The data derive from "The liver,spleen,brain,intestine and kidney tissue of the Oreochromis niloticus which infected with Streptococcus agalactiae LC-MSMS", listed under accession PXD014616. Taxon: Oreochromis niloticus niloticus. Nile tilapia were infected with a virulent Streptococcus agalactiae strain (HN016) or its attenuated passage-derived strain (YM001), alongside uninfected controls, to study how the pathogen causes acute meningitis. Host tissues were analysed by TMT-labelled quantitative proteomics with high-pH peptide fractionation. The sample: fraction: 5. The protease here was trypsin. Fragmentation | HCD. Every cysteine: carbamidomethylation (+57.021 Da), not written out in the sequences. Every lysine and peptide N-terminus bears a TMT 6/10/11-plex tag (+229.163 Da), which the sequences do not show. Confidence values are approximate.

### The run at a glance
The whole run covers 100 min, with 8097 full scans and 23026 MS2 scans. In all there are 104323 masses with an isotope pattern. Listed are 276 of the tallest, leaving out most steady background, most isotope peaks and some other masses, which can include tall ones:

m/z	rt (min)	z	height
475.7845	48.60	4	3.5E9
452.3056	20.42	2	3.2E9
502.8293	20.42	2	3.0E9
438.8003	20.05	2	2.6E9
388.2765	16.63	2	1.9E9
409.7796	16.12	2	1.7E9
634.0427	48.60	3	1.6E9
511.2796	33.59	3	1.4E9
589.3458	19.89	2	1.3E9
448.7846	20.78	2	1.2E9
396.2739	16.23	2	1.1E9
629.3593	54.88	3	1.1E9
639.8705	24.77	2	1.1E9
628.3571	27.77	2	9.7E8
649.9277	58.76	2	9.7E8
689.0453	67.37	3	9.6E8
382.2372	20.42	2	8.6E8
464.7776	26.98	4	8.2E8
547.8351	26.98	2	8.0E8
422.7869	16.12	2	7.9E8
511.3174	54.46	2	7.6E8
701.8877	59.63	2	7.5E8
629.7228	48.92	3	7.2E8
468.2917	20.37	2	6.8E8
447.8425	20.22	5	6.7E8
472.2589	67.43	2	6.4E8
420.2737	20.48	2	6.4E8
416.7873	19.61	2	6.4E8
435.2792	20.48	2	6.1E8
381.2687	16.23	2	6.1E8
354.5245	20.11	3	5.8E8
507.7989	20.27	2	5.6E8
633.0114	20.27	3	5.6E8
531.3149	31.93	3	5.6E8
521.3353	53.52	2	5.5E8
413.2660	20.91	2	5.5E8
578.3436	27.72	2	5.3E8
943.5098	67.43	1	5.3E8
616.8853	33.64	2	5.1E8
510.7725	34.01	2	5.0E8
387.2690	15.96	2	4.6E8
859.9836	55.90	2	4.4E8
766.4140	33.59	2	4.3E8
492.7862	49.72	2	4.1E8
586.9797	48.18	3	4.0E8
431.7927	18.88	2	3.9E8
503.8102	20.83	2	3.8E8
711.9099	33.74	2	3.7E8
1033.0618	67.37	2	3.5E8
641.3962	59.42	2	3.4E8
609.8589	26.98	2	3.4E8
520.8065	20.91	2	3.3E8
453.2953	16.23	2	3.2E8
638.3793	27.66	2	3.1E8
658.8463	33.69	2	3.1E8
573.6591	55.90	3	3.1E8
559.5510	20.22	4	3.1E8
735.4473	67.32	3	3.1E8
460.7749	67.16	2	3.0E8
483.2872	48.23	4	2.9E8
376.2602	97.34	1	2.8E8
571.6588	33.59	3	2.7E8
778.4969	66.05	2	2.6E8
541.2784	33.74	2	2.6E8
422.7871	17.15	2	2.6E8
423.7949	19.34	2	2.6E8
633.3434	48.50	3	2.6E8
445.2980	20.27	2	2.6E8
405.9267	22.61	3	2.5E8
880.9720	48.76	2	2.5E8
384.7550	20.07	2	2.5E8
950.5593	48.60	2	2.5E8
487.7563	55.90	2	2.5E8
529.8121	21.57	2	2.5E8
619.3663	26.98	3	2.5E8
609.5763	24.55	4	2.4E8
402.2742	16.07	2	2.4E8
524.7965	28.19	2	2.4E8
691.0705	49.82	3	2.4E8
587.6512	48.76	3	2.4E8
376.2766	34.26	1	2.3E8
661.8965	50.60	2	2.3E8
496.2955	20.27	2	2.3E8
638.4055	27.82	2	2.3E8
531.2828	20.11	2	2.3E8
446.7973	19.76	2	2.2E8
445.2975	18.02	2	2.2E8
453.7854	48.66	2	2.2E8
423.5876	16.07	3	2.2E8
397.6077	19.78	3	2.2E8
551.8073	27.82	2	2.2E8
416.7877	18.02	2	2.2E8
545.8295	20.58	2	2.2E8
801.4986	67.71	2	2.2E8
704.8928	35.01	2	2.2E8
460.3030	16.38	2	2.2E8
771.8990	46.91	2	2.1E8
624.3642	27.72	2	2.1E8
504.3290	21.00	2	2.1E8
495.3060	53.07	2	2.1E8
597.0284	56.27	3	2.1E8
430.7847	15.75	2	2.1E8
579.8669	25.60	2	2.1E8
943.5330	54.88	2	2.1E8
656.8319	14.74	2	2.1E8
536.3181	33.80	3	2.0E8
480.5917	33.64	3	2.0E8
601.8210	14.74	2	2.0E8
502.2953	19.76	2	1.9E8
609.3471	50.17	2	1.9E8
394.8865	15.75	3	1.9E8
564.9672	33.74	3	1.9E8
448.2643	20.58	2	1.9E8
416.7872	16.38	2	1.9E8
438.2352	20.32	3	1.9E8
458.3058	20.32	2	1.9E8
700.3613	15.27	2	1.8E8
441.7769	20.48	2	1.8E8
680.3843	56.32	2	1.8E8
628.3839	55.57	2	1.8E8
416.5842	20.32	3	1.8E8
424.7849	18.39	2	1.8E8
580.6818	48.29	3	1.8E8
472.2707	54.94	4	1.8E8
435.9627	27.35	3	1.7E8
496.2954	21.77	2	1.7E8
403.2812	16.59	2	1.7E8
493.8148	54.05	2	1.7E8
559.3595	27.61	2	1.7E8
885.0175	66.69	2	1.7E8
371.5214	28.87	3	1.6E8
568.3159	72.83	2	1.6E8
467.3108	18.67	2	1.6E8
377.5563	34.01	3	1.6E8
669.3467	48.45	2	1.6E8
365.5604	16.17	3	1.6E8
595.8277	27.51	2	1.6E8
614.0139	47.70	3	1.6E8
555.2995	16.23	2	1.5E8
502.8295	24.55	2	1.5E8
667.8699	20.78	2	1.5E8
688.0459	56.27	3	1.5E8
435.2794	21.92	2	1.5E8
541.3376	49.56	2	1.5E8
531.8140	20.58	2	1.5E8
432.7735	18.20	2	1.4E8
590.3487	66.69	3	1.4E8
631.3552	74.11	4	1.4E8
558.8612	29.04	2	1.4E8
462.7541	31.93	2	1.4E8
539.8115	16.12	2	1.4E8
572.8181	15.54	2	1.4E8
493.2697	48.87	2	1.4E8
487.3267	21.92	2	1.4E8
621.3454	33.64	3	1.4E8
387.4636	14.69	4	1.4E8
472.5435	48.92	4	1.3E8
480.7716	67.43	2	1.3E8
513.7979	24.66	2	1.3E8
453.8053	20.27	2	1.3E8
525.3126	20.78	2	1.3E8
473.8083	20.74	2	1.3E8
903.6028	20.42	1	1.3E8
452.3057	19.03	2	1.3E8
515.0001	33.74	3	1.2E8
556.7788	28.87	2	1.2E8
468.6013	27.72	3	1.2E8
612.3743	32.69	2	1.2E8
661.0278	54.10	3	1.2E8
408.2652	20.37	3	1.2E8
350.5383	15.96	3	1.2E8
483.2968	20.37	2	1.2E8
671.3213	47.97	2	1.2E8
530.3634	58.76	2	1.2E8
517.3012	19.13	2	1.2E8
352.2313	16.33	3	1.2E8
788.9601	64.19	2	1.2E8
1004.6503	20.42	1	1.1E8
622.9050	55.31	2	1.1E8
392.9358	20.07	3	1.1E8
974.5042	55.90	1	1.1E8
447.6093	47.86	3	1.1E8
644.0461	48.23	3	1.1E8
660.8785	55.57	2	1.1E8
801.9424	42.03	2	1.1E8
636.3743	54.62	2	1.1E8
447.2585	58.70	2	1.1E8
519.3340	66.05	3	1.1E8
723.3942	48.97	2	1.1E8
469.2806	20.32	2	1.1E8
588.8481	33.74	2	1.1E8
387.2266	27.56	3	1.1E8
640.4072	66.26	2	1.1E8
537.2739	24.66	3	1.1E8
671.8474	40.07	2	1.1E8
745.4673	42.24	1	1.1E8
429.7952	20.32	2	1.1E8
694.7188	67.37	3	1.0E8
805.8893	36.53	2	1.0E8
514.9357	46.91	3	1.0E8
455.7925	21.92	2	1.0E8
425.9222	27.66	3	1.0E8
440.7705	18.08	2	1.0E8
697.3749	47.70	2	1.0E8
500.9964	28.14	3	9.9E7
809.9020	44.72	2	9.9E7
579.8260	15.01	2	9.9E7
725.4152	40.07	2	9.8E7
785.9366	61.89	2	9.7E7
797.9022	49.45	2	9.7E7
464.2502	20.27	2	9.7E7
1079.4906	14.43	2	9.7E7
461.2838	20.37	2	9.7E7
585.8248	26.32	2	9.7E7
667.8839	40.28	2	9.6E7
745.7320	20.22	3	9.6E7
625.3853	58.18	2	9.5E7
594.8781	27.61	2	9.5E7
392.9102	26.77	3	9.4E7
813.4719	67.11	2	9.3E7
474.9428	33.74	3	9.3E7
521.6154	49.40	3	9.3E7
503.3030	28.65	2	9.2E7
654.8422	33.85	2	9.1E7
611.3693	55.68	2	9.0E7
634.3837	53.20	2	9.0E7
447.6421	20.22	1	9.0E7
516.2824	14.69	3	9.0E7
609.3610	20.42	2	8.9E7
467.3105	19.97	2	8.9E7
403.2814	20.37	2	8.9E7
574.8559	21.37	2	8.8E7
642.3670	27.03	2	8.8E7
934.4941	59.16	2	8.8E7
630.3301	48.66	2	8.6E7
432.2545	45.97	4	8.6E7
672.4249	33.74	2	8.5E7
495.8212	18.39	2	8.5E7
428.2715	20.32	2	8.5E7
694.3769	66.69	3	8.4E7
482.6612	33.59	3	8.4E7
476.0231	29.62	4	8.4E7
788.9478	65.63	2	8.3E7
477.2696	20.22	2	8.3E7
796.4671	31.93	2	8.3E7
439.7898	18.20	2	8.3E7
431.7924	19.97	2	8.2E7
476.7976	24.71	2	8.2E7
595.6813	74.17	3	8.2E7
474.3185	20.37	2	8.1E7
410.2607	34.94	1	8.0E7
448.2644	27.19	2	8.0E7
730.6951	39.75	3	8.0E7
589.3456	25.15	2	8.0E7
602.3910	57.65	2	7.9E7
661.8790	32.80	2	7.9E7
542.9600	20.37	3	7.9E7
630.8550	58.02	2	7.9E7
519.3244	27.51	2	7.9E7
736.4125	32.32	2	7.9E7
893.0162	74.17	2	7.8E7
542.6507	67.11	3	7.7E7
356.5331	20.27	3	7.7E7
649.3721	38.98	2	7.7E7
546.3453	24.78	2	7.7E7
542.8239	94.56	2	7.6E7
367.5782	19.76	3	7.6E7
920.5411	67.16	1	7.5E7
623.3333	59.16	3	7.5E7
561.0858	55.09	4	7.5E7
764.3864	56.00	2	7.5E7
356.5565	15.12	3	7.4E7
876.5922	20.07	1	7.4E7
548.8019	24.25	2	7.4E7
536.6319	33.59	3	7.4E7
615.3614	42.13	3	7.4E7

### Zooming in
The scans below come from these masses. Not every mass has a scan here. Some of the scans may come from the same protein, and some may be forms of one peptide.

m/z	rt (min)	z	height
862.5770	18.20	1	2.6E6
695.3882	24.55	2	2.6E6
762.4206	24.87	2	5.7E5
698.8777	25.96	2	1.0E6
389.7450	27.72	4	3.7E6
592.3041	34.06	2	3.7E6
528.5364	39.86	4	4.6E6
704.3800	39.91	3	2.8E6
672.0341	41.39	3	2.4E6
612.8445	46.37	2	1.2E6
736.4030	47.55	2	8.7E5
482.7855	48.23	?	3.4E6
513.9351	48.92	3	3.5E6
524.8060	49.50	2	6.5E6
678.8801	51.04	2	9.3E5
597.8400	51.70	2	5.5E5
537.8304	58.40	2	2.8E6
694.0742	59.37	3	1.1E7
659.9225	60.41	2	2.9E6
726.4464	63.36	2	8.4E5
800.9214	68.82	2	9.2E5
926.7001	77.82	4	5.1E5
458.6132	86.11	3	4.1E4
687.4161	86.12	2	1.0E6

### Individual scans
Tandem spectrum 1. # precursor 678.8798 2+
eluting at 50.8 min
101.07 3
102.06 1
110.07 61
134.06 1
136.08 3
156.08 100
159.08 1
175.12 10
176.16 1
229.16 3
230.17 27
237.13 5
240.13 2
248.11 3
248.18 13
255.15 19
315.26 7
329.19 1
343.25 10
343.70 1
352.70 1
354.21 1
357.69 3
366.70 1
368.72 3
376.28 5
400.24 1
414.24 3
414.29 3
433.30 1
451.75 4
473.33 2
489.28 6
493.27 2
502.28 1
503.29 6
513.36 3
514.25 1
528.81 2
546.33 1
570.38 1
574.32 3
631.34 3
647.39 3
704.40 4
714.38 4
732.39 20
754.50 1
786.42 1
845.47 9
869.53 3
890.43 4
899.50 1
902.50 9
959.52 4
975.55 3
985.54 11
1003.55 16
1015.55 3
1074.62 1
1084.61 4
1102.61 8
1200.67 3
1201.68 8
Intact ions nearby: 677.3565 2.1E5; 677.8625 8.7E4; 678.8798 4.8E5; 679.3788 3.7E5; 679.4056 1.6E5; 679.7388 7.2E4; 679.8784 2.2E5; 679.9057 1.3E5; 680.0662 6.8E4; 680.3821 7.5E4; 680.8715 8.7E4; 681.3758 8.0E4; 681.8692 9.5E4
Fragment matches:
- y(1), 156.08
- y(2), 255.15
- y(3), 354.21
- b(1), 343.25
- b(2), 503.29
- b(3), 574.32
- b(4), 631.34
- b(5), 732.39
- b(6), 845.47
- b(7), 902.50
- b(8), 1003.55
- b(9), 1102.61
- b(10), 1201.68
- y(2)-H2O, 237.13
- b(5)-H2O, 714.38
- b(8)-H2O, 985.54
- b(9)-H2O, 1084.61
- a(1), 315.26
- a(3), 546.33
- a(5), 704.40
- a(8), 975.55
- a(9), 1074.62
- internal GT, 159.08
- H immonium, 110.07
- intact tag, 230.17
Proposed sequence: LCAGTIGTVVH (prob. 99%)
Protein: Mitochondrial carrier homolog 2 (MTCH2, A0A669CDR9)

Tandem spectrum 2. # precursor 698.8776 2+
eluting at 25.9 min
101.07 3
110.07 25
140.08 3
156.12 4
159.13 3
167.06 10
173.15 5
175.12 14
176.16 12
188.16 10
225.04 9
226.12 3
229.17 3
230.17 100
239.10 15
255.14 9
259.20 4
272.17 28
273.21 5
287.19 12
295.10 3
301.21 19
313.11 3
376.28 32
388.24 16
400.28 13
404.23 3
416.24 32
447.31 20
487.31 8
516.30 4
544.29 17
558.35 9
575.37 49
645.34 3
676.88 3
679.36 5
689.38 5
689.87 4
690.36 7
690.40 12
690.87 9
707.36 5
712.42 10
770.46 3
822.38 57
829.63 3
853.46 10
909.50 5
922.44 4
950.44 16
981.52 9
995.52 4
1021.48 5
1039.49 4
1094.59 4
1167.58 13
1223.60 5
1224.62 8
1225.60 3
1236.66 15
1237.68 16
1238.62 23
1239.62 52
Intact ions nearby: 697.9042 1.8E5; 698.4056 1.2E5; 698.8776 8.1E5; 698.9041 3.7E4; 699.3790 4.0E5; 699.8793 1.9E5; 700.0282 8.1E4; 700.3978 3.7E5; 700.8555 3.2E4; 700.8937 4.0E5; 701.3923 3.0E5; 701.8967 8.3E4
Fragment matches:
- y(1), 376.28
- y(2), 447.31
- y(3), 575.37
- y(4), 690.40
- y(5), 853.46
- y(6), 981.52
- b(1), 287.19
- b(2), 416.24
- b(3), 544.29
- b(4), 707.36
- b(5), 822.38
- b(6), 950.44
- b(7), 1021.48
- y(3)-NH3, 558.35
- a(1), 259.20
- a(2), 388.24
- a(3), 516.30
- a(4), 679.36
- a(6), 922.44
- prec-H2O^2+, 689.87
- prec-NH3^2+, 690.36
- Q immonium, 101.07
- intact tag, 230.17
- prec-NH3^2+ M+1, 690.87
Proposed sequence: GEQYDQAK (prob. 99%)
Protein: CCR4-NOT transcription complex subunit 1 (CNOT1, A0A669B978)

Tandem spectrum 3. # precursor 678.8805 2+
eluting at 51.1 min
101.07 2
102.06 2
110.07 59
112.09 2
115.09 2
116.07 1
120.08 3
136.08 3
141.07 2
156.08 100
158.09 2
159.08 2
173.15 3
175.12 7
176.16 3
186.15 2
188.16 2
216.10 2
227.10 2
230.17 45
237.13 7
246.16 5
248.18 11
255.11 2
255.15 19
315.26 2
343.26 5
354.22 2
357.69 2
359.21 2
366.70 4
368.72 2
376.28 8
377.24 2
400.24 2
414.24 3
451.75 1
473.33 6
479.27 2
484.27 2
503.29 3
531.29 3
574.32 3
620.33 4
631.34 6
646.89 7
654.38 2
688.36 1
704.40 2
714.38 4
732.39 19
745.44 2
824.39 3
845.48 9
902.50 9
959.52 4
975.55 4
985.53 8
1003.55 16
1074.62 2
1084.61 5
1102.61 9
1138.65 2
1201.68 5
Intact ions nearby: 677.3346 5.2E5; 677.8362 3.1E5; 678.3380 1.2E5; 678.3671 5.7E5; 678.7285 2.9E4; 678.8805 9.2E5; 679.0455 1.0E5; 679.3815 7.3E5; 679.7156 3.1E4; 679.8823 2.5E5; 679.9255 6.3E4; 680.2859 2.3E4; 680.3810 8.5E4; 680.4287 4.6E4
Same precursor as scan 1 and at about the same time. The peaks in common include scan 1's b(6), b(7), b(8), b(9), b(10), y(1), y(2) and y(3).
Fragment matches:
- y(1), 156.08
- y(2), 255.15
- y(3), 354.22
- b(1), 343.26
- b(2), 503.29
- b(3), 574.32
- b(4), 631.34
- b(5), 732.39
- b(6), 845.48
- b(7), 902.50
- b(8), 1003.55
- b(9), 1102.61
- b(10), 1201.68
- y(2)-H2O, 237.13
- b(5)-H2O, 714.38
- b(8)-H2O, 985.53
- b(9)-H2O, 1084.61
- a(1), 315.26
- a(5), 704.40
- a(8), 975.55
- a(9), 1074.62
- internal GT-H2O, 141.07
- internal GT, 159.08
- H immonium, 110.07
- intact tag, 230.17
Proposed sequence: LCAGTIGTVVH (prob. 99%)
Protein: Mitochondrial carrier homolog 2 (MTCH2, A0A669CDR9)

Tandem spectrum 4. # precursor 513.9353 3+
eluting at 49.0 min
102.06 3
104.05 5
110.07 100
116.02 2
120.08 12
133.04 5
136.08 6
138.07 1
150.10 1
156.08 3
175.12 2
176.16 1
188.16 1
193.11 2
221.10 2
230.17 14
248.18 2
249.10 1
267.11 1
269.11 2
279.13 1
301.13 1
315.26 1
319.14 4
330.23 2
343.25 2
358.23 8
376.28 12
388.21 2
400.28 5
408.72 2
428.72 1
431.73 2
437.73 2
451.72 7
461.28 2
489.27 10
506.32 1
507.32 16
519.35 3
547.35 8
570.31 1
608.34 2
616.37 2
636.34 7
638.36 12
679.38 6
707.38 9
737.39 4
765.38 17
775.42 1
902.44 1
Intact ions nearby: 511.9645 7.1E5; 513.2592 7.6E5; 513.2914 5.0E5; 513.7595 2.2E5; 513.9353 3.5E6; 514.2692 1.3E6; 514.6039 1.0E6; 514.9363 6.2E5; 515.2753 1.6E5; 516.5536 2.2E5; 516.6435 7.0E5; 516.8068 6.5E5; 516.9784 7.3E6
Fragment matches:
- y(1), 376.28
- y(2), 507.32
- y(3), 638.36
- y(4), 775.42
- y(4)^2+, 388.21
- b(1), 358.23
- b(2), 489.27
- b(3), 636.34
- b(4), 765.38
- b(5), 902.44
- b(5)^2+, 451.72
- a(1), 330.23
- a(2), 461.28
- a(3), 608.34
- a(4), 737.39
- internal EH-H2O, 249.10
- internal EH, 267.11
- internal HM, 269.11
- E immonium, 102.06
- M immonium, 104.05
- H immonium, 110.07
- F immonium, 120.08
- intact tag, 230.17
Proposed sequence: QMFEHMMK (prob. 99%)
Protein: protein disulfide-isomerase (TMX3, I3JGI3)

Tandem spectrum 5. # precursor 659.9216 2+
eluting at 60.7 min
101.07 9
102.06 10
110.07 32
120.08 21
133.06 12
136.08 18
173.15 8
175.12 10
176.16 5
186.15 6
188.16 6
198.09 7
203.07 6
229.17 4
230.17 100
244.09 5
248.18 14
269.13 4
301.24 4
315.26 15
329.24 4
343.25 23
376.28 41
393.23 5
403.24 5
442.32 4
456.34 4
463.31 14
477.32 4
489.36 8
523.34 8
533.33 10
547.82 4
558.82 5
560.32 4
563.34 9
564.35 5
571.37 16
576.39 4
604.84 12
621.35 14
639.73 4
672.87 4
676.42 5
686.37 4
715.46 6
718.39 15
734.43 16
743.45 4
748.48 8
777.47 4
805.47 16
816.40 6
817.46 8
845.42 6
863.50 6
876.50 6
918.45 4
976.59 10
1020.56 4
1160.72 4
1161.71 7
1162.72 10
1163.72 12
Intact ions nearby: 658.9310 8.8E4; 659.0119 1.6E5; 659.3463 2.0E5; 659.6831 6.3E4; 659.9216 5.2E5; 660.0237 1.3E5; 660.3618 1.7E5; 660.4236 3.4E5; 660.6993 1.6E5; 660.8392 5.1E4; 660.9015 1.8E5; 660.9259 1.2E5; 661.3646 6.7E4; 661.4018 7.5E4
Fragment matches:
- y(1), 376.28
- y(2), 463.31
- y(3), 576.39
- y(5), 748.48
- y(6), 863.50
- y(7), 976.59
- b(1), 343.25
- b(2), 456.34
- b(3), 571.37
- b(5), 743.45
- a(1), 315.26
- a(5), 715.46
- intact tag, 230.17
Proposed sequence: ILDTALSK (prob. 99%)
Protein: Porphobilinogen deaminase (HMBS, A0A669F2Z4)

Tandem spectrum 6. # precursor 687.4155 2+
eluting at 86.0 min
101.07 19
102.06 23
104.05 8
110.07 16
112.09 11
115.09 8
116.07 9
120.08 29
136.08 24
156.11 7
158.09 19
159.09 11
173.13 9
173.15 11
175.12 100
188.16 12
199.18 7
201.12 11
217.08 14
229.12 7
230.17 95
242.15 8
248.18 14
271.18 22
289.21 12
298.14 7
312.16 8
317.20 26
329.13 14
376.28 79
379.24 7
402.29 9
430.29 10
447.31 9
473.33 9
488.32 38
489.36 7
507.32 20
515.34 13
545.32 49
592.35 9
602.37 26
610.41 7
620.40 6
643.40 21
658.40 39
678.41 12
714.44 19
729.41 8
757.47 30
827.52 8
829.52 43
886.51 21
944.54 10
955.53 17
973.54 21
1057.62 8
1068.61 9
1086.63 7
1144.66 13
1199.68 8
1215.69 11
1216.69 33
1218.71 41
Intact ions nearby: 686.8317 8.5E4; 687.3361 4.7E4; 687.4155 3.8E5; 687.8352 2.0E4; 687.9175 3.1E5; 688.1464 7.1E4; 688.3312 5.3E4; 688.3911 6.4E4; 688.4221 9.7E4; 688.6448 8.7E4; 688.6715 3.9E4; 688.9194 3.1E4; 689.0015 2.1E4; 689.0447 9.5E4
Fragment matches:
- y(1), 175.12
- y(4), 488.32
- y(7), 829.52
- y(8), 944.54
- y(9), 1057.62
- b(1), 317.20
- b(2), 430.29
- b(3), 545.32
- b(4), 658.40
- b(5), 757.47
- b(6), 886.51
- b(7), 973.54
- b(8), 1086.63
- y(1)-NH3, 158.09
- y(2)-NH3, 271.18
- b(7)-H2O, 955.53
- b(8)-H2O, 1068.61
- a(1), 289.21
- a(2), 402.29
- prec-H2O^2+, 678.41
- internal SL-CO, 173.13
- internal SL, 201.12
- internal ES, 217.08
- internal LD, 229.12
- E immonium, 102.06
- R-NH3 immonium, 112.09
- intact tag, 230.17
Proposed sequence: SLDLVESLLR (prob. 99%)
Protein: CCR4-NOT transcription complex subunit 1 (CNOT1, A0A669B978)

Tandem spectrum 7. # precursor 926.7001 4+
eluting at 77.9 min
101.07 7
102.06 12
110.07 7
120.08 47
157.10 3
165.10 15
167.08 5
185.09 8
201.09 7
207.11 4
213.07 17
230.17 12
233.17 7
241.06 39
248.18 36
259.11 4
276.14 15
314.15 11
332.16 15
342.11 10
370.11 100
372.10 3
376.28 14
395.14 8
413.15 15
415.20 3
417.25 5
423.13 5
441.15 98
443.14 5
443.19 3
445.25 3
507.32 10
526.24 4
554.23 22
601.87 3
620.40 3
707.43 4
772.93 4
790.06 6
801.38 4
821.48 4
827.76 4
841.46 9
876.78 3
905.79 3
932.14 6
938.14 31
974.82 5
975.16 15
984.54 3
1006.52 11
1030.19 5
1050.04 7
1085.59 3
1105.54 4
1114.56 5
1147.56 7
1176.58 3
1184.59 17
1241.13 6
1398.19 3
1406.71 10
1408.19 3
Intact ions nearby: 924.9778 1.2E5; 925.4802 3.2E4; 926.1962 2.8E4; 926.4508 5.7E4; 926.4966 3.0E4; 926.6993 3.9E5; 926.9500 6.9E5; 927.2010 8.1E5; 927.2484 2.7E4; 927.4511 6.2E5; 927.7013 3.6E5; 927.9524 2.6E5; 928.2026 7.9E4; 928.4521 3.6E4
Fragment matches: none
Proposed sequence: unknown

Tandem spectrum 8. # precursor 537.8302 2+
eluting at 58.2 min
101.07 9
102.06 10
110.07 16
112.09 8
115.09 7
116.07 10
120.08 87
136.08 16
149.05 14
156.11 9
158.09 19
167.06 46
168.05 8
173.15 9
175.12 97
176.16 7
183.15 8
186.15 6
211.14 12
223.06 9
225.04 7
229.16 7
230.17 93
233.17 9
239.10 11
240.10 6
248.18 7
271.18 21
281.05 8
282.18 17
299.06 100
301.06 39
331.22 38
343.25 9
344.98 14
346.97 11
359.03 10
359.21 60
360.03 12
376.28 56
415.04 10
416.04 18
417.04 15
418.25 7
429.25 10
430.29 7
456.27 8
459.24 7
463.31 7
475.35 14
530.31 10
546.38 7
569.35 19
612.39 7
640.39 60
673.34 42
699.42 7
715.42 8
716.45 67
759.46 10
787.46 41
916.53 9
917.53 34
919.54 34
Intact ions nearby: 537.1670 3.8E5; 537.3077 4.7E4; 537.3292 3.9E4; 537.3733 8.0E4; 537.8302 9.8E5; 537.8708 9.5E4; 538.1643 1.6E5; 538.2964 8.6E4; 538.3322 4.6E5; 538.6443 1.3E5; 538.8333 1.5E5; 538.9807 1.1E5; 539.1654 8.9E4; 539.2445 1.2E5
Fragment matches:
- y(1), 175.12
- y(6), 716.45
- b(1), 359.21
- b(2), 456.27
- b(3), 569.35
- b(4), 640.39
- b(5), 787.46
- y(1)-NH3, 158.09
- y(2)-NH3, 271.18
- y(3)-NH3, 418.25
- y(6)-NH3, 699.42
- a(1), 331.22
- a(4), 612.39
- a(5), 759.46
- internal PLA, 282.18
- internal PLAF, 429.25
- E immonium, 102.06
- R-NH3 immonium, 112.09
- F immonium, 120.08
- intact tag, 230.17
Proposed sequence: EPLAFIR (prob. 99%)
Protein: Synaptophysin like 2 (SYPL2, I3J2Q6)

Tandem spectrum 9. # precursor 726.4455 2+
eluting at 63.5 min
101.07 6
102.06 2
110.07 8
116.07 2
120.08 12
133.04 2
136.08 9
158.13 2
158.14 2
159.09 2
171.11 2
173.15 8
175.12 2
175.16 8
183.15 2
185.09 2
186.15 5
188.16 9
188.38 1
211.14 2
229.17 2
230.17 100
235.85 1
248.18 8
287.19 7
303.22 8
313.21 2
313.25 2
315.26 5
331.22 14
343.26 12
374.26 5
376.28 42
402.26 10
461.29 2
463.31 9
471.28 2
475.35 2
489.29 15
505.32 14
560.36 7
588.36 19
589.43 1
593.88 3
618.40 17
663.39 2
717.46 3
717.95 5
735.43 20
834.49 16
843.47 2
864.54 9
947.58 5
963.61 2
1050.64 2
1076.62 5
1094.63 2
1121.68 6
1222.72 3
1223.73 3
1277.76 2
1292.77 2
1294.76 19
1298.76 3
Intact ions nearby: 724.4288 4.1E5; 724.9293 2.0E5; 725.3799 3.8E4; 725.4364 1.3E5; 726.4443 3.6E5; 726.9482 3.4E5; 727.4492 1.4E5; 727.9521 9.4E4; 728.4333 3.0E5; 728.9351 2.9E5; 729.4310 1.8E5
Fragment matches:
- y(1), 376.28
- y(2), 505.32
- y(3), 618.40
- y(5), 864.54
- y(6), 963.61
- y(7), 1050.64
- y(8), 1121.68
- b(1), 331.22
- b(2), 402.26
- b(3), 489.29
- b(4), 588.36
- b(5), 735.43
- b(6), 834.49
- b(7), 947.58
- b(8), 1076.62
- b(3)-H2O, 471.28
- a(1), 303.22
- a(2), 374.26
- a(3), 461.29
- a(4), 560.36
- E immonium, 102.06
- F immonium, 120.08
- intact tag, 230.17
Proposed sequence: TASVFVLEK (prob. 99%)
Protein: THO complex subunit 3 (THOC3, A0A669EL06)

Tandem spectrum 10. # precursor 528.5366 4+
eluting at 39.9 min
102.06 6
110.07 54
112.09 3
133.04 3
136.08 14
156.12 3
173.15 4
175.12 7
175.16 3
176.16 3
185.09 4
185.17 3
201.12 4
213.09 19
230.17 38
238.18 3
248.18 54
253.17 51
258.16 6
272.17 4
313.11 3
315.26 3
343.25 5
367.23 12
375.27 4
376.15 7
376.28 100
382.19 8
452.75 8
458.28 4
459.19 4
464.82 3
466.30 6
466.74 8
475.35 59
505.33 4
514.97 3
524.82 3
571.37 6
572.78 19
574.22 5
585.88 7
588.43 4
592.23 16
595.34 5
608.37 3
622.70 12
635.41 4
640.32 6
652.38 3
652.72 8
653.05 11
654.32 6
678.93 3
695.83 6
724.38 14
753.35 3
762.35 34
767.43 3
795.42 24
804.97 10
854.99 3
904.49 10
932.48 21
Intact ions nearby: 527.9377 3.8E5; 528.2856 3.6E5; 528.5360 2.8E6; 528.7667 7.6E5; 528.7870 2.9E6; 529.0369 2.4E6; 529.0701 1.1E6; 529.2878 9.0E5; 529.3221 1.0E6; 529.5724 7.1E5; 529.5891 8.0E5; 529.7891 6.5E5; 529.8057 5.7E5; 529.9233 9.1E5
Fragment matches:
- y(1), 376.28
- y(2), 475.35
- y(2)^2+, 238.18
- y(3), 588.43
- b(1), 367.23
- b(2), 466.30
- b(3), 595.34
- b(4), 724.38
- b(5), 795.42
- b(6), 932.48
- b(6)^2+, 466.74
- b(8)^2+, 572.78
- b(8)^3+, 382.19
- b(9)^2+, 654.32
- b(11)^2+, 762.35
- b(10)-H2O^2+, 695.83
- b(11)-H2O^2+, 753.35
- a(5), 767.43
- a(6), 904.49
- internal PD-CO, 185.09
- internal PD, 213.09
- internal PDY, 376.15
- internal PDYTD, 592.23
- E immonium, 102.06
- H immonium, 110.07
- Y immonium, 136.08
- intact tag, 230.17
Proposed sequence: HVEEAHPDYTDIVK (prob. 99%)
Protein: Rac/Cdc42 guanine nucleotide exchange factor 6 (ARHGEF6, I3J3D5)

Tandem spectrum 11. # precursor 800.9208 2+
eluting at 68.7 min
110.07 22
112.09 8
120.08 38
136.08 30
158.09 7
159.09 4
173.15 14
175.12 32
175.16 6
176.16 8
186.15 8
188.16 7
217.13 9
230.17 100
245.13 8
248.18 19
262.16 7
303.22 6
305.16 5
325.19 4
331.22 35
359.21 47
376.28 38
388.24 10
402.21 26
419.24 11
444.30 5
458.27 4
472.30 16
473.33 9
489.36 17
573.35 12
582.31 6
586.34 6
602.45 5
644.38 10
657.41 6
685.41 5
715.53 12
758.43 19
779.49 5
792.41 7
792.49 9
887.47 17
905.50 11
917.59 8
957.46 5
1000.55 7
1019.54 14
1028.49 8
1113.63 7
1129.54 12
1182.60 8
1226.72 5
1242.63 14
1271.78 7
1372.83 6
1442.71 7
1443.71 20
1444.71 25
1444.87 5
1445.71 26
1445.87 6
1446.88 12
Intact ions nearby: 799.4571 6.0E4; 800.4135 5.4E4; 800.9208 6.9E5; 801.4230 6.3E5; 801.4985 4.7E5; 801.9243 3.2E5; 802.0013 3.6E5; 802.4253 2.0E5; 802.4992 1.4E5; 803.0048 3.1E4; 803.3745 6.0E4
Fragment matches:
- y(1), 175.12
- y(3), 419.24
- y(4), 582.31
- y(7), 957.46
- y(8), 1028.49
- y(9), 1129.54
- y(10), 1242.63
- b(1), 359.21
- b(2), 472.30
- b(3), 573.35
- b(4), 644.38
- b(5), 758.43
- b(6), 905.50
- b(7), 1019.54
- b(8), 1182.60
- y(1)-NH3, 158.09
- y(2)-NH3, 305.16
- y(3)-NH3, 402.21
- a(1), 331.22
- a(2), 444.30
- prec-NH3^2+, 792.41
- internal PF-CO, 217.13
- internal PF, 245.13
- R-NH3 immonium, 112.09
- F immonium, 120.08
- Y immonium, 136.08
- intact tag, 230.17
Proposed sequence: EITANFNYPFR (prob. 99%)
Protein: Synaptophysin like 2 (SYPL2, I3J2Q6)
Probably co-isolated: TGPTVSDLILK/2 at m/z 801.50, with y(1) 376.28, b(2) 388.24, y(2) 489.36, b(4) 586.34, y(3) 602.45, b(5) 685.41, y(4) 715.53, b(7) 887.47, y(6) 917.59, b(8) 1000.55, b(9) 1113.63, b(10) 1226.72, y(10) 1271.78

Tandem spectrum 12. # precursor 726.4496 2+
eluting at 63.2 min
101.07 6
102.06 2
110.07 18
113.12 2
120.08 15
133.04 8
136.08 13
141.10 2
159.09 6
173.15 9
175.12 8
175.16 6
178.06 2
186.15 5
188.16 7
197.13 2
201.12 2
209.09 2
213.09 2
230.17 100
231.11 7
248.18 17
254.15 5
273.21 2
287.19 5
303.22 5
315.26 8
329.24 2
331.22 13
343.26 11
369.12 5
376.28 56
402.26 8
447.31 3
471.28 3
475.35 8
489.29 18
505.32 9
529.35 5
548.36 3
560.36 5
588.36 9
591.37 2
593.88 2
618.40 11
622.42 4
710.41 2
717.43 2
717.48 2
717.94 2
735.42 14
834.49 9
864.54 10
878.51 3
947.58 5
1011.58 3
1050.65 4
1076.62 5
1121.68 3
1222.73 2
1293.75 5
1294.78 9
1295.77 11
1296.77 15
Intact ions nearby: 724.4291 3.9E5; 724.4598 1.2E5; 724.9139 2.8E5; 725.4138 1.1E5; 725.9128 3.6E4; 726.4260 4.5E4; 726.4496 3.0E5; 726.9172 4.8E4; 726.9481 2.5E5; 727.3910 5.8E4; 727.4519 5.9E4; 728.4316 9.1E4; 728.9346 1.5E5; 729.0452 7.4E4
Same precursor as scan 9 and at about the same time. The peaks in common include that scan's b(7), b(8), y(1), y(2), y(3), y(5), y(7) and y(8).
Fragment matches:
- y(1), 376.28
- y(2), 505.32
- y(3), 618.40
- y(5), 864.54
- y(7), 1050.65
- y(8), 1121.68
- b(1), 331.22
- b(2), 402.26
- b(3), 489.29
- b(4), 588.36
- b(5), 735.42
- b(6), 834.49
- b(7), 947.58
- b(8), 1076.62
- b(3)-H2O, 471.28
- a(1), 303.22
- a(4), 560.36
- E immonium, 102.06
- F immonium, 120.08
- intact tag, 230.17
Proposed sequence: TASVFVLEK (prob. 99%)
Protein: THO complex subunit 3 (THOC3, A0A669EL06)

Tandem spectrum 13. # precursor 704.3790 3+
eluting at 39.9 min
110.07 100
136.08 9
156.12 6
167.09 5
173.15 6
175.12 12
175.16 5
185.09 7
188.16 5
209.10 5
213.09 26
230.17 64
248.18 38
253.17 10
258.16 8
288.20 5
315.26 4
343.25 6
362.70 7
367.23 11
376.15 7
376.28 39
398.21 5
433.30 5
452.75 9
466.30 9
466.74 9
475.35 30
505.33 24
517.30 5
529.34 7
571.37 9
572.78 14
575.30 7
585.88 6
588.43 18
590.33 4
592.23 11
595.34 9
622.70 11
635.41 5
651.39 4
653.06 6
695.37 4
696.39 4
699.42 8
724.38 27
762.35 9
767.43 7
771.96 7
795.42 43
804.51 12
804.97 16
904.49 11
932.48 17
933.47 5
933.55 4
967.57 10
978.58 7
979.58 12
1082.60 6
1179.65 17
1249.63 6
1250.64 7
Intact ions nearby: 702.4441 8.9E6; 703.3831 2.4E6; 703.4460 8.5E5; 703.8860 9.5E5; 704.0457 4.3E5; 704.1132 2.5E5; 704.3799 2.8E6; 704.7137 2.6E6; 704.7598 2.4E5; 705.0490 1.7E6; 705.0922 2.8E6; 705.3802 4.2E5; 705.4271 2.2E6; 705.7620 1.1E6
The same neutral mass as scan 10, at another charge and at about the same time. Shared peaks include that scan's b(5), b(6), b(6)^2+, b(8)^2+, b(11)^2+, y(1), y(2) and y(3).
Fragment matches:
- y(1), 376.28
- y(2), 475.35
- y(3), 588.43
- y(5), 804.51
- y(6), 967.57
- y(7), 1082.60
- y(8), 1179.65
- y(8)^2+, 590.33
- b(1), 367.23
- b(2), 466.30
- b(3), 595.34
- b(4), 724.38
- b(4)^2+, 362.70
- b(5), 795.42
- b(5)^2+, 398.21
- b(6), 932.48
- b(6)^2+, 466.74
- b(8)^2+, 572.78
- b(11)^2+, 762.35
- a(4), 696.39
- a(5), 767.43
- a(6), 904.49
- internal PD-CO, 185.09
- internal AH, 209.10
- internal PD, 213.09
- internal PDY, 376.15
- internal PDYTD, 592.23
- H immonium, 110.07
- Y immonium, 136.08
- intact tag, 230.17
Proposed sequence: HVEEAHPDYTDIVK (prob. 99%)
Protein: Rac/Cdc42 guanine nucleotide exchange factor 6 (ARHGEF6, I3J3D5)

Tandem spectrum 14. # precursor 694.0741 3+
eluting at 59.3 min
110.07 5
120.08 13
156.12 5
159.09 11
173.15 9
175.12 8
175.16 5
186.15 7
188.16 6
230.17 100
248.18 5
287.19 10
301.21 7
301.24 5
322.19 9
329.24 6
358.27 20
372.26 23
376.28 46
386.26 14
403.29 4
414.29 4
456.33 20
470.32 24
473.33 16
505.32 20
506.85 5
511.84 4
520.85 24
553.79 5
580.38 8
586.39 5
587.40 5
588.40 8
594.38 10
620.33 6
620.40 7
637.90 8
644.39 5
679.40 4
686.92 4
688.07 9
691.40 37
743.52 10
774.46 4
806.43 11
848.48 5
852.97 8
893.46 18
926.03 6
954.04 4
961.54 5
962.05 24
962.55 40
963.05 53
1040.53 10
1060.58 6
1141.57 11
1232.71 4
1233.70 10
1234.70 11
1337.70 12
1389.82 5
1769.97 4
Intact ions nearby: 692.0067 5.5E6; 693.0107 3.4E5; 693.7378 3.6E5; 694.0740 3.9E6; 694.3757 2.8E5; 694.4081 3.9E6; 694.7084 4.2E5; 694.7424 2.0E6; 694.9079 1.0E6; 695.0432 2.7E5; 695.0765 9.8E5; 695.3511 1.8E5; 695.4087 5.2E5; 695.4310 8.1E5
Fragment matches:
- y(1), 376.28
- y(2), 505.32
- y(3), 691.40
- y(4), 806.43
- y(5), 893.46
- y(6), 1040.53
- y(7), 1141.57
- y(9), 1337.70
- b(1), 287.19
- b(2), 386.26
- b(3), 743.52
- b(3)^2+, 372.26
- b(5)^2+, 470.32
- b(6)^2+, 520.85
- b(7)^2+, 594.38
- b(8)^2+, 637.90
- b(9), 1389.82
- b(11)^2+, 852.97
- b(6)-H2O^2+, 511.84
- a(2), 358.27
- prec-H2O^3+, 688.07
- F immonium, 120.08
- W immonium, 159.09
- intact tag, 230.17
Proposed sequence: GVKPVTFSDWEK (prob. 99%)
Protein: NADPH:adrenodoxin oxidoreductase, mitochondrial (FDXR, A0A669EW21)

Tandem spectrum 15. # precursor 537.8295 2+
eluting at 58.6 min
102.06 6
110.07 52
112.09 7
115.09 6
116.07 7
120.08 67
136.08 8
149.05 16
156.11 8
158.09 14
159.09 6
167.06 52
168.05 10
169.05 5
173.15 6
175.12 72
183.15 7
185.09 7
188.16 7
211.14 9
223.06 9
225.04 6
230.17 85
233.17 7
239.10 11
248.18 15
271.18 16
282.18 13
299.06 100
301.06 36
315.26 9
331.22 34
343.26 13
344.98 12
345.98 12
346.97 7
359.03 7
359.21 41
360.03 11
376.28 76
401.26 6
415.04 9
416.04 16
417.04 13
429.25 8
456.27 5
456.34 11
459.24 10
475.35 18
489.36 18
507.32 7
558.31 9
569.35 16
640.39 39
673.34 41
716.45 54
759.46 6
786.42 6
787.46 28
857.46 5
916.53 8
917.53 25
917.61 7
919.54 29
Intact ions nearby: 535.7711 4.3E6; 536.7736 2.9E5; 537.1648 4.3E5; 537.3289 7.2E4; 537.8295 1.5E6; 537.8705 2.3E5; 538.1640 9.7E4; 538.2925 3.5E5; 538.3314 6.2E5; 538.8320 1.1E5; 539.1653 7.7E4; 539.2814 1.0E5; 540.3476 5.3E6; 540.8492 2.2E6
Same precursor as scan 8 and at about the same time. Recurring here: scan 8's b(1), b(2), b(3), b(4), b(5), y(1) and y(6).
Fragment matches:
- y(1), 175.12
- y(6), 716.45
- b(1), 359.21
- b(2), 456.27
- b(3), 569.35
- b(4), 640.39
- b(5), 787.46
- y(1)-NH3, 158.09
- y(2)-NH3, 271.18
- a(1), 331.22
- a(5), 759.46
- internal PLA, 282.18
- internal PLAF, 429.25
- E immonium, 102.06
- R-NH3 immonium, 112.09
- F immonium, 120.08
- intact tag, 230.17
Proposed sequence: EPLAFIR (prob. 99%)
Protein: Synaptophysin like 2 (SYPL2, I3J2Q6)

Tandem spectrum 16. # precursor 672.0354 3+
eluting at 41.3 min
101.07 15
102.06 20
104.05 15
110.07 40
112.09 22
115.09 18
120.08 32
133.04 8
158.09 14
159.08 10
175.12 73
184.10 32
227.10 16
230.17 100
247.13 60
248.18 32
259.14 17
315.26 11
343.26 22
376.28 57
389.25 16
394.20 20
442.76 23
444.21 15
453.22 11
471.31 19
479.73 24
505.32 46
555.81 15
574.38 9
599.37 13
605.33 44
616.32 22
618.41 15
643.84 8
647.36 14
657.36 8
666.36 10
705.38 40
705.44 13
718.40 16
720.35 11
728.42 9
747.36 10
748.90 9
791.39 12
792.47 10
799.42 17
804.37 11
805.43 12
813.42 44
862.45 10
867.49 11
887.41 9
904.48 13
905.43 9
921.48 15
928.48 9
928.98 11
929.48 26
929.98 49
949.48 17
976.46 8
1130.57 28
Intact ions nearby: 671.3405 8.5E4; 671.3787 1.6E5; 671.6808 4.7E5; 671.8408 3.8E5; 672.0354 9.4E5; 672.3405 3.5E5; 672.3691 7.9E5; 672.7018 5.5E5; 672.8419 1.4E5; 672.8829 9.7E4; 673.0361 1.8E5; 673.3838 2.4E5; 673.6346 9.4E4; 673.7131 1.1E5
Fragment matches:
- y(1), 175.12
- y(3), 389.25
- y(5), 605.33
- y(6), 720.35
- y(7), 791.39
- y(8), 904.48
- y(10), 1130.57
- y(11)^2+, 643.84
- b(1), 343.26
- b(2), 471.31
- b(3), 599.37
- b(4), 728.42
- b(5)^2+, 442.76
- b(7)^2+, 555.81
- b(10)^2+, 705.38
- b(11)^2+, 748.90
- b(12)^2+, 813.42
- y(1)-NH3, 158.09
- y(2)-NH3, 259.14
- b(5)-NH3, 867.49
- a(1), 315.26
- prec-NH3^3+, 666.36
- Q immonium, 101.07
- E immonium, 102.06
- R-NH3 immonium, 112.09
- intact tag, 230.17
Proposed sequence: LQQERPELADSEITR (prob. 90%)
Protein: Upstream binding transcription factor (ubtf, A0A669DRL2)

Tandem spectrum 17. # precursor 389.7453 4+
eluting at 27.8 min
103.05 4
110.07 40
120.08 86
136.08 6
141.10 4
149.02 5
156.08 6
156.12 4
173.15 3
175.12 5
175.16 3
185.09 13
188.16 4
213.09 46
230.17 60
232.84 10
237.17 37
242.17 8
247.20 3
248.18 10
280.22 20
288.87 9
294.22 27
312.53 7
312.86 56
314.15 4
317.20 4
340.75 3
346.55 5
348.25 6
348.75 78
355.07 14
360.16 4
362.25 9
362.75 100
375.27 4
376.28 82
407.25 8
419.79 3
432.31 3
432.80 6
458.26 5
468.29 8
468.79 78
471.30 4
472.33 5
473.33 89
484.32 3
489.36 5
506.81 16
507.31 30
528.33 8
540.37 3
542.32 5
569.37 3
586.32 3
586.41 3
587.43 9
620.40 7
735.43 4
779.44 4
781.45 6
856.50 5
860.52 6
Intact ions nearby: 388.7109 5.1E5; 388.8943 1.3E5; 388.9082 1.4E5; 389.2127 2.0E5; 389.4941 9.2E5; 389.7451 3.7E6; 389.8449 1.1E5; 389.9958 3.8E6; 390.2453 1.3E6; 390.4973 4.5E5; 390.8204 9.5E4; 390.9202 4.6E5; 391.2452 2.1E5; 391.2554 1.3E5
Fragment matches:
- y(1), 376.28
- y(2), 473.33
- y(2)^2+, 237.17
- y(3), 620.40
- y(4), 735.43
- b(1), 587.43
- b(1)^2+, 294.22
- b(2)^2+, 362.75
- b(2)^3+, 242.17
- b(4)^2+, 468.79
- b(4)^3+, 312.86
- b(5)^2+, 542.32
- internal PD-CO, 185.09
- internal PD, 213.09
- internal PDF, 360.16
- H immonium, 110.07
- F immonium, 120.08
- intact tag, 230.17
Proposed sequence: KHPDFPK (prob. 99%)
Protein: Upstream binding transcription factor (ubtf, A0A669DRL2)

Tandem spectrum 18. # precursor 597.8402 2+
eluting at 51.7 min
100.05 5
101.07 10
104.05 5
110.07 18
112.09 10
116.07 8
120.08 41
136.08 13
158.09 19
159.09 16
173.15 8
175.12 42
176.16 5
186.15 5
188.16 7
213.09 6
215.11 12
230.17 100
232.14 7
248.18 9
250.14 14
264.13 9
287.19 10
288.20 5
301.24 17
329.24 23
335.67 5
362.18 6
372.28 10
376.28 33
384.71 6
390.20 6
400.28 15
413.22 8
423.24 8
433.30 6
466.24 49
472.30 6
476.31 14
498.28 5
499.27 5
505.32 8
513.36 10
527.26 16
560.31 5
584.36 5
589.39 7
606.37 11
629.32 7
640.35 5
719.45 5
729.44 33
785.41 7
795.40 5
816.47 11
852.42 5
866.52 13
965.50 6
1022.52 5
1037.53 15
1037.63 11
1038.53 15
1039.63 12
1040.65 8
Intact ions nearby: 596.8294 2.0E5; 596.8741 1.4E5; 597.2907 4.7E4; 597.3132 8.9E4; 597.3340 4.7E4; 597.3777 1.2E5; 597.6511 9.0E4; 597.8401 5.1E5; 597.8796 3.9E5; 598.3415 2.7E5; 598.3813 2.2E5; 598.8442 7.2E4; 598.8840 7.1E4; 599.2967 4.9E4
Fragment matches:
- y(1), 175.12
- y(2), 232.14
- y(4), 466.24
- y(7), 795.40
- b(1), 287.19
- b(2), 400.28
- b(3), 513.36
- b(5), 729.44
- b(6), 816.47
- y(1)-NH3, 158.09
- y(2)-NH3, 215.11
- y(3)-NH3, 362.18
- a(2), 372.28
- R-NH3 immonium, 112.09
- F immonium, 120.08
- intact tag, 230.17
Proposed sequence: GIITDSFGR (prob. 50%); else GILTDSFGR (prob. 50%)
Leucine and isoleucine cannot be told apart here.
Protein: XK-related protein (CCM2L, A0A669DEF4)

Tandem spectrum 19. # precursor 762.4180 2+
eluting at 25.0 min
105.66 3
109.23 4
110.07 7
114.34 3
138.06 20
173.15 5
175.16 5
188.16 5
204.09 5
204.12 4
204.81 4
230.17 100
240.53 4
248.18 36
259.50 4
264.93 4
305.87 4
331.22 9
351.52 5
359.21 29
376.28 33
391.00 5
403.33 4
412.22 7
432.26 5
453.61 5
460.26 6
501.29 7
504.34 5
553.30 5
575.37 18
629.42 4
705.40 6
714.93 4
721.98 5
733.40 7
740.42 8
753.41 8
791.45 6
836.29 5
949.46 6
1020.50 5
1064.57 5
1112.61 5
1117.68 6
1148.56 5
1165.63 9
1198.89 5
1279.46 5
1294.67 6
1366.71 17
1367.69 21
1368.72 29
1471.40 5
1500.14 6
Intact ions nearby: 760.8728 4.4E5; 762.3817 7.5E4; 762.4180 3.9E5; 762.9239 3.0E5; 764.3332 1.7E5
Fragment matches:
- y(1), 376.28
- y(2), 504.34
- y(3), 575.37
- y(5), 791.45
- y(8), 1064.57
- y(9), 1165.63
- b(1), 359.21
- b(2), 460.26
- b(5), 733.40
- b(7), 949.46
- b(8), 1020.50
- b(9), 1148.56
- a(1), 331.22
- a(2), 432.26
- a(5), 705.40
- prec-H2O^2+, 753.41
- intact tag, 230.17
Proposed sequence: ETSSVSEAQK (prob. 99%)
Protein: N-alpha-acetyltransferase 35, NatC auxiliary subunit (NAA35, I3KCL8)

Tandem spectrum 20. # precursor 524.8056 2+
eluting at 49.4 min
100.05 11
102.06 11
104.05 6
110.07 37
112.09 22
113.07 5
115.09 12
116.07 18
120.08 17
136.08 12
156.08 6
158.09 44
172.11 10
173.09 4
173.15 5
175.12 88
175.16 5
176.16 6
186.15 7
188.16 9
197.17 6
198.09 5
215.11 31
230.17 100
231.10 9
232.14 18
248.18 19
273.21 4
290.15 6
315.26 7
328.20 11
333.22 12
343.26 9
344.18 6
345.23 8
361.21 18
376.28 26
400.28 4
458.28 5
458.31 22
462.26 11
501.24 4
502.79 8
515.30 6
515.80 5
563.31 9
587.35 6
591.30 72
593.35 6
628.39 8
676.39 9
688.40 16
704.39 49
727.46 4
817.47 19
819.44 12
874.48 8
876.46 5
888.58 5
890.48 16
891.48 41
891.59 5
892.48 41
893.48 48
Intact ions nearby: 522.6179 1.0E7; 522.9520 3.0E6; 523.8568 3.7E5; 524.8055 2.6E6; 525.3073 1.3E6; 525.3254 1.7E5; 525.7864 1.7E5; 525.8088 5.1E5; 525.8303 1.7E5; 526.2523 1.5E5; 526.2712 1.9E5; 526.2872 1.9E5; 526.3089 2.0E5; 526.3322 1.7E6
Fragment matches:
- y(1), 175.12
- y(2), 232.14
- y(3), 345.23
- y(4), 458.31
- y(5), 587.35
- y(6), 688.40
- b(1), 361.21
- b(2), 462.26
- b(3), 591.30
- b(4), 704.39
- b(5), 817.47
- y(1)-NH3, 158.09
- y(2)-NH3, 215.11
- y(3)-NH3, 328.20
- a(1), 333.22
- a(3), 563.31
- a(4), 676.39
- prec-H2O^2+, 515.80
- internal TE, 231.10
- internal TEI, 344.18
- E immonium, 102.06
- M immonium, 104.05
- R-NH3 immonium, 112.09
- intact tag, 230.17
Proposed sequence: MTEILGR (prob. 99%)
Protein: Cleavage and polyadenylation specificity factor subunit 5 (NUDT21, I3JED5)

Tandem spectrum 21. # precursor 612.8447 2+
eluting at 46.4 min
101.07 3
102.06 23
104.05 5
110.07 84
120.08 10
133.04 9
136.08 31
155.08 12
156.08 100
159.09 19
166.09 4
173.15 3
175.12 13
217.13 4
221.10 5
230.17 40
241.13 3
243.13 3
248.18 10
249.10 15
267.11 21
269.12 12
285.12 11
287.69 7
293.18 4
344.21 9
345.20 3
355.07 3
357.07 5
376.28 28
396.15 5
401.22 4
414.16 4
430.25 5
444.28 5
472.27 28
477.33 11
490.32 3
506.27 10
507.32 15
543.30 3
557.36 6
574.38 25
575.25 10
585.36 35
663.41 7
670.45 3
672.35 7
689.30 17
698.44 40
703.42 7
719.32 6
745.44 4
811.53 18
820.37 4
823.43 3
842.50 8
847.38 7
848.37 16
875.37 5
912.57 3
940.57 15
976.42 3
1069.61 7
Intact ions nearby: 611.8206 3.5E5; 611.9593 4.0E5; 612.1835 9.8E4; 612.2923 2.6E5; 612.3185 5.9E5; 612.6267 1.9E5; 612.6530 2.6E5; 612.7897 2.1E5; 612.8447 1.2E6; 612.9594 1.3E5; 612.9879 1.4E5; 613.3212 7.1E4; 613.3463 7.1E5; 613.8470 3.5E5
Fragment matches:
- y(1), 156.08
- y(2), 285.12
- y(3), 414.16
- b(1), 344.21
- b(2), 472.27
- b(3), 585.36
- b(4), 698.44
- b(5), 811.53
- b(6), 940.57
- b(7), 1069.61
- y(2)-H2O, 267.11
- y(3)-H2O, 396.15
- a(2), 444.28
- a(3), 557.36
- a(4), 670.45
- a(6), 912.57
- internal LE, 243.13
- Q immonium, 101.07
- E immonium, 102.06
- H immonium, 110.07
- intact tag, 230.17
Proposed sequence: NQLLLEEH (prob. 99%)
Protein: HDGF like 3 (HDGFL3, A0A669CGM7)
Probably co-isolated: AECEEYCGVMK/3 at m/z 611.96, with y(1) 376.28, b(2) 430.25, y(2) 507.32, y(4) 663.41, b(4) 719.32, y(5) 823.43, b(5) 848.37

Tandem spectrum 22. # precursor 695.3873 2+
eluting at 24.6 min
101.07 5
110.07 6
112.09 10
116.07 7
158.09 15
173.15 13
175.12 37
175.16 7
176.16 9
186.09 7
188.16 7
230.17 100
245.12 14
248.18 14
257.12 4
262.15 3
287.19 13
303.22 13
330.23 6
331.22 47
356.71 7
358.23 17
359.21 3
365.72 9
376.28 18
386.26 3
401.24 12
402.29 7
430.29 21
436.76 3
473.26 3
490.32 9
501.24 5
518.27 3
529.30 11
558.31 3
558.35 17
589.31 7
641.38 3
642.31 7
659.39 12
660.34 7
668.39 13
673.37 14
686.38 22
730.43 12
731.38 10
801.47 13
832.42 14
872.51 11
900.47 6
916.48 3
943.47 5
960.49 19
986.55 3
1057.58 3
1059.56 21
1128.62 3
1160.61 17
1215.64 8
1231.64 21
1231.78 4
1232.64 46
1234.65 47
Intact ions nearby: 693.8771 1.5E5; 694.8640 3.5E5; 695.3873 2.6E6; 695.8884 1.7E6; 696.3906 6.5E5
Fragment matches:
- y(1), 175.12
- y(2), 262.15
- y(5), 518.27
- y(6), 589.31
- y(7), 660.34
- y(8), 731.38
- y(9), 832.42
- y(10), 960.49
- y(11), 1059.56
- b(1), 331.22
- b(2), 430.29
- b(3), 558.35
- b(4), 659.39
- b(5), 730.43
- b(6), 801.47
- b(7), 872.51
- b(8), 986.55
- b(9), 1057.58
- b(10), 1128.62
- y(1)-NH3, 158.09
- y(2)-NH3, 245.12
- y(5)-NH3, 501.24
- y(10)-NH3, 943.47
- b(4)-H2O, 641.38
- a(1), 303.22
- a(2), 402.29
- prec-H2O^2+, 686.38
- internal AN, 186.09
- internal AAN, 257.12
- Q immonium, 101.07
- R-NH3 immonium, 112.09
- intact tag, 230.17
Proposed sequence: TVQTAAANAASR (prob. 99%)
Protein: Secretory carrier-associated membrane protein (SCAMP1, I3KED8)

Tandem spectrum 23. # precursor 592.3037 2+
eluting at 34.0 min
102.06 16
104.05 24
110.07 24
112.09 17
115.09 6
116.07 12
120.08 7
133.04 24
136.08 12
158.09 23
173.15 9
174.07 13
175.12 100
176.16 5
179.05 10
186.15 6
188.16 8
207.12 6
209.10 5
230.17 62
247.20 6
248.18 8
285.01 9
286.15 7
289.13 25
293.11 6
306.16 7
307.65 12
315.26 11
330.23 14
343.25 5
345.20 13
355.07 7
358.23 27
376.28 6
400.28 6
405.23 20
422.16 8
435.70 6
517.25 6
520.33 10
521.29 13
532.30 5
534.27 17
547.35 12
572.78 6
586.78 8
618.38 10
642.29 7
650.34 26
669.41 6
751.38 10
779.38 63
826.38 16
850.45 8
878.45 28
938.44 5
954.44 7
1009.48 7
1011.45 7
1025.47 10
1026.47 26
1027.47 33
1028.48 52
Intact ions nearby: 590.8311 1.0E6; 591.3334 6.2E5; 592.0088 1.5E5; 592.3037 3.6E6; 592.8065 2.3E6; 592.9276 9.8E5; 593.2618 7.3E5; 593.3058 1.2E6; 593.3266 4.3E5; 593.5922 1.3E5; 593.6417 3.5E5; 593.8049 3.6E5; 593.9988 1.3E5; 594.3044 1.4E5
Fragment matches:
- y(1), 175.12
- y(2), 306.16
- y(3), 405.23
- y(4), 534.27
- y(6), 826.38
- b(1), 358.23
- b(2), 521.29
- b(3), 650.34
- b(4), 779.38
- b(5), 878.45
- y(1)-NH3, 158.09
- y(2)-NH3, 289.13
- y(4)-NH3, 517.25
- a(1), 330.23
- a(4), 751.38
- a(5), 850.45
- internal YE, 293.11
- internal YEE, 422.16
- E immonium, 102.06
- M immonium, 104.05
- R-NH3 immonium, 112.09
- Y immonium, 136.08
- intact tag, 230.17
Proposed sequence: QYEEVMR (prob. 99%)
Protein: Upstream binding transcription factor (ubtf, A0A669DRL2)

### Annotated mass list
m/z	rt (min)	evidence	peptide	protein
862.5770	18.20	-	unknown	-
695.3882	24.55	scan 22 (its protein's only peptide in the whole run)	TVQTAAANAASR	SCAMP1 (rests on one peptide)
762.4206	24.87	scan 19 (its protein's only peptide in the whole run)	ETSSVSEAQK	NAA35 (rests on one peptide)
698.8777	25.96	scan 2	GEQYDQAK	CNOT1
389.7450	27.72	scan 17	KHPDFPK	ubtf
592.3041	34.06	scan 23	QYEEVMR	ubtf
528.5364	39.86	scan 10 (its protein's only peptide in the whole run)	HVEEAHPDYTDIVK	ARHGEF6 (rests on one peptide)
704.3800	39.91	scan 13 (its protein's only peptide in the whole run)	HVEEAHPDYTDIVK	ARHGEF6 (rests on one peptide)
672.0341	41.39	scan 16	LQQERPELADSEITR	ubtf
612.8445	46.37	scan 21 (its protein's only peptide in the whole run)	NQLLLEEH	HDGFL3 (rests on one peptide)
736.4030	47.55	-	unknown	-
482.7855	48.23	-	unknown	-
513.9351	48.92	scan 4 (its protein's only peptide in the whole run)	QMFEHMMK	TMX3 (rests on one peptide)
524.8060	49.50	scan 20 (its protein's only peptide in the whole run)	MTEILGR	NUDT21 (rests on one peptide)
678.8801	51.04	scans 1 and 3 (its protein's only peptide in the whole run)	LCAGTIGTVVH	MTCH2 (rests on one peptide)
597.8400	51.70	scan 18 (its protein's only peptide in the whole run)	GIITDSFGR (I or L uncertain)	CCM2L (rests on one peptide)
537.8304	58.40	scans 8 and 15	EPLAFIR	SYPL2
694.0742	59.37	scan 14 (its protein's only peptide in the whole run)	GVKPVTFSDWEK	FDXR (rests on one peptide)
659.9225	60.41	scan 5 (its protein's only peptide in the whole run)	ILDTALSK	HMBS (rests on one peptide)
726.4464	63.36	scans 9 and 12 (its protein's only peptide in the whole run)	TASVFVLEK	THOC3 (rests on one peptide)
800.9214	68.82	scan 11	EITANFNYPFR	SYPL2
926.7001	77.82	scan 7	unknown	-
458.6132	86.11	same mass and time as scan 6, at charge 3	SLDLVESLLR	CNOT1
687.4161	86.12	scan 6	SLDLVESLLR	CNOT1

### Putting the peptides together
- Scans 2 and 6: 2 peptides of CCR4-NOT transcription complex subunit 1 (CNOT1, A0A669B978). These scans cover residues 450-459 and 553-560 of its 2400 residues.
- Scans 8, 11 and 15: 2 peptides of Synaptophysin like 2 (SYPL2, I3J2Q6). These scans cover residues 22-28 and 62-72 of its 236 residues.
- Scans 16, 17 and 23: 3 peptides of Upstream binding transcription factor (ubtf, A0A669DRL2). These scans cover residues 99-105, 249-255 and 418-432 of its 742 residues.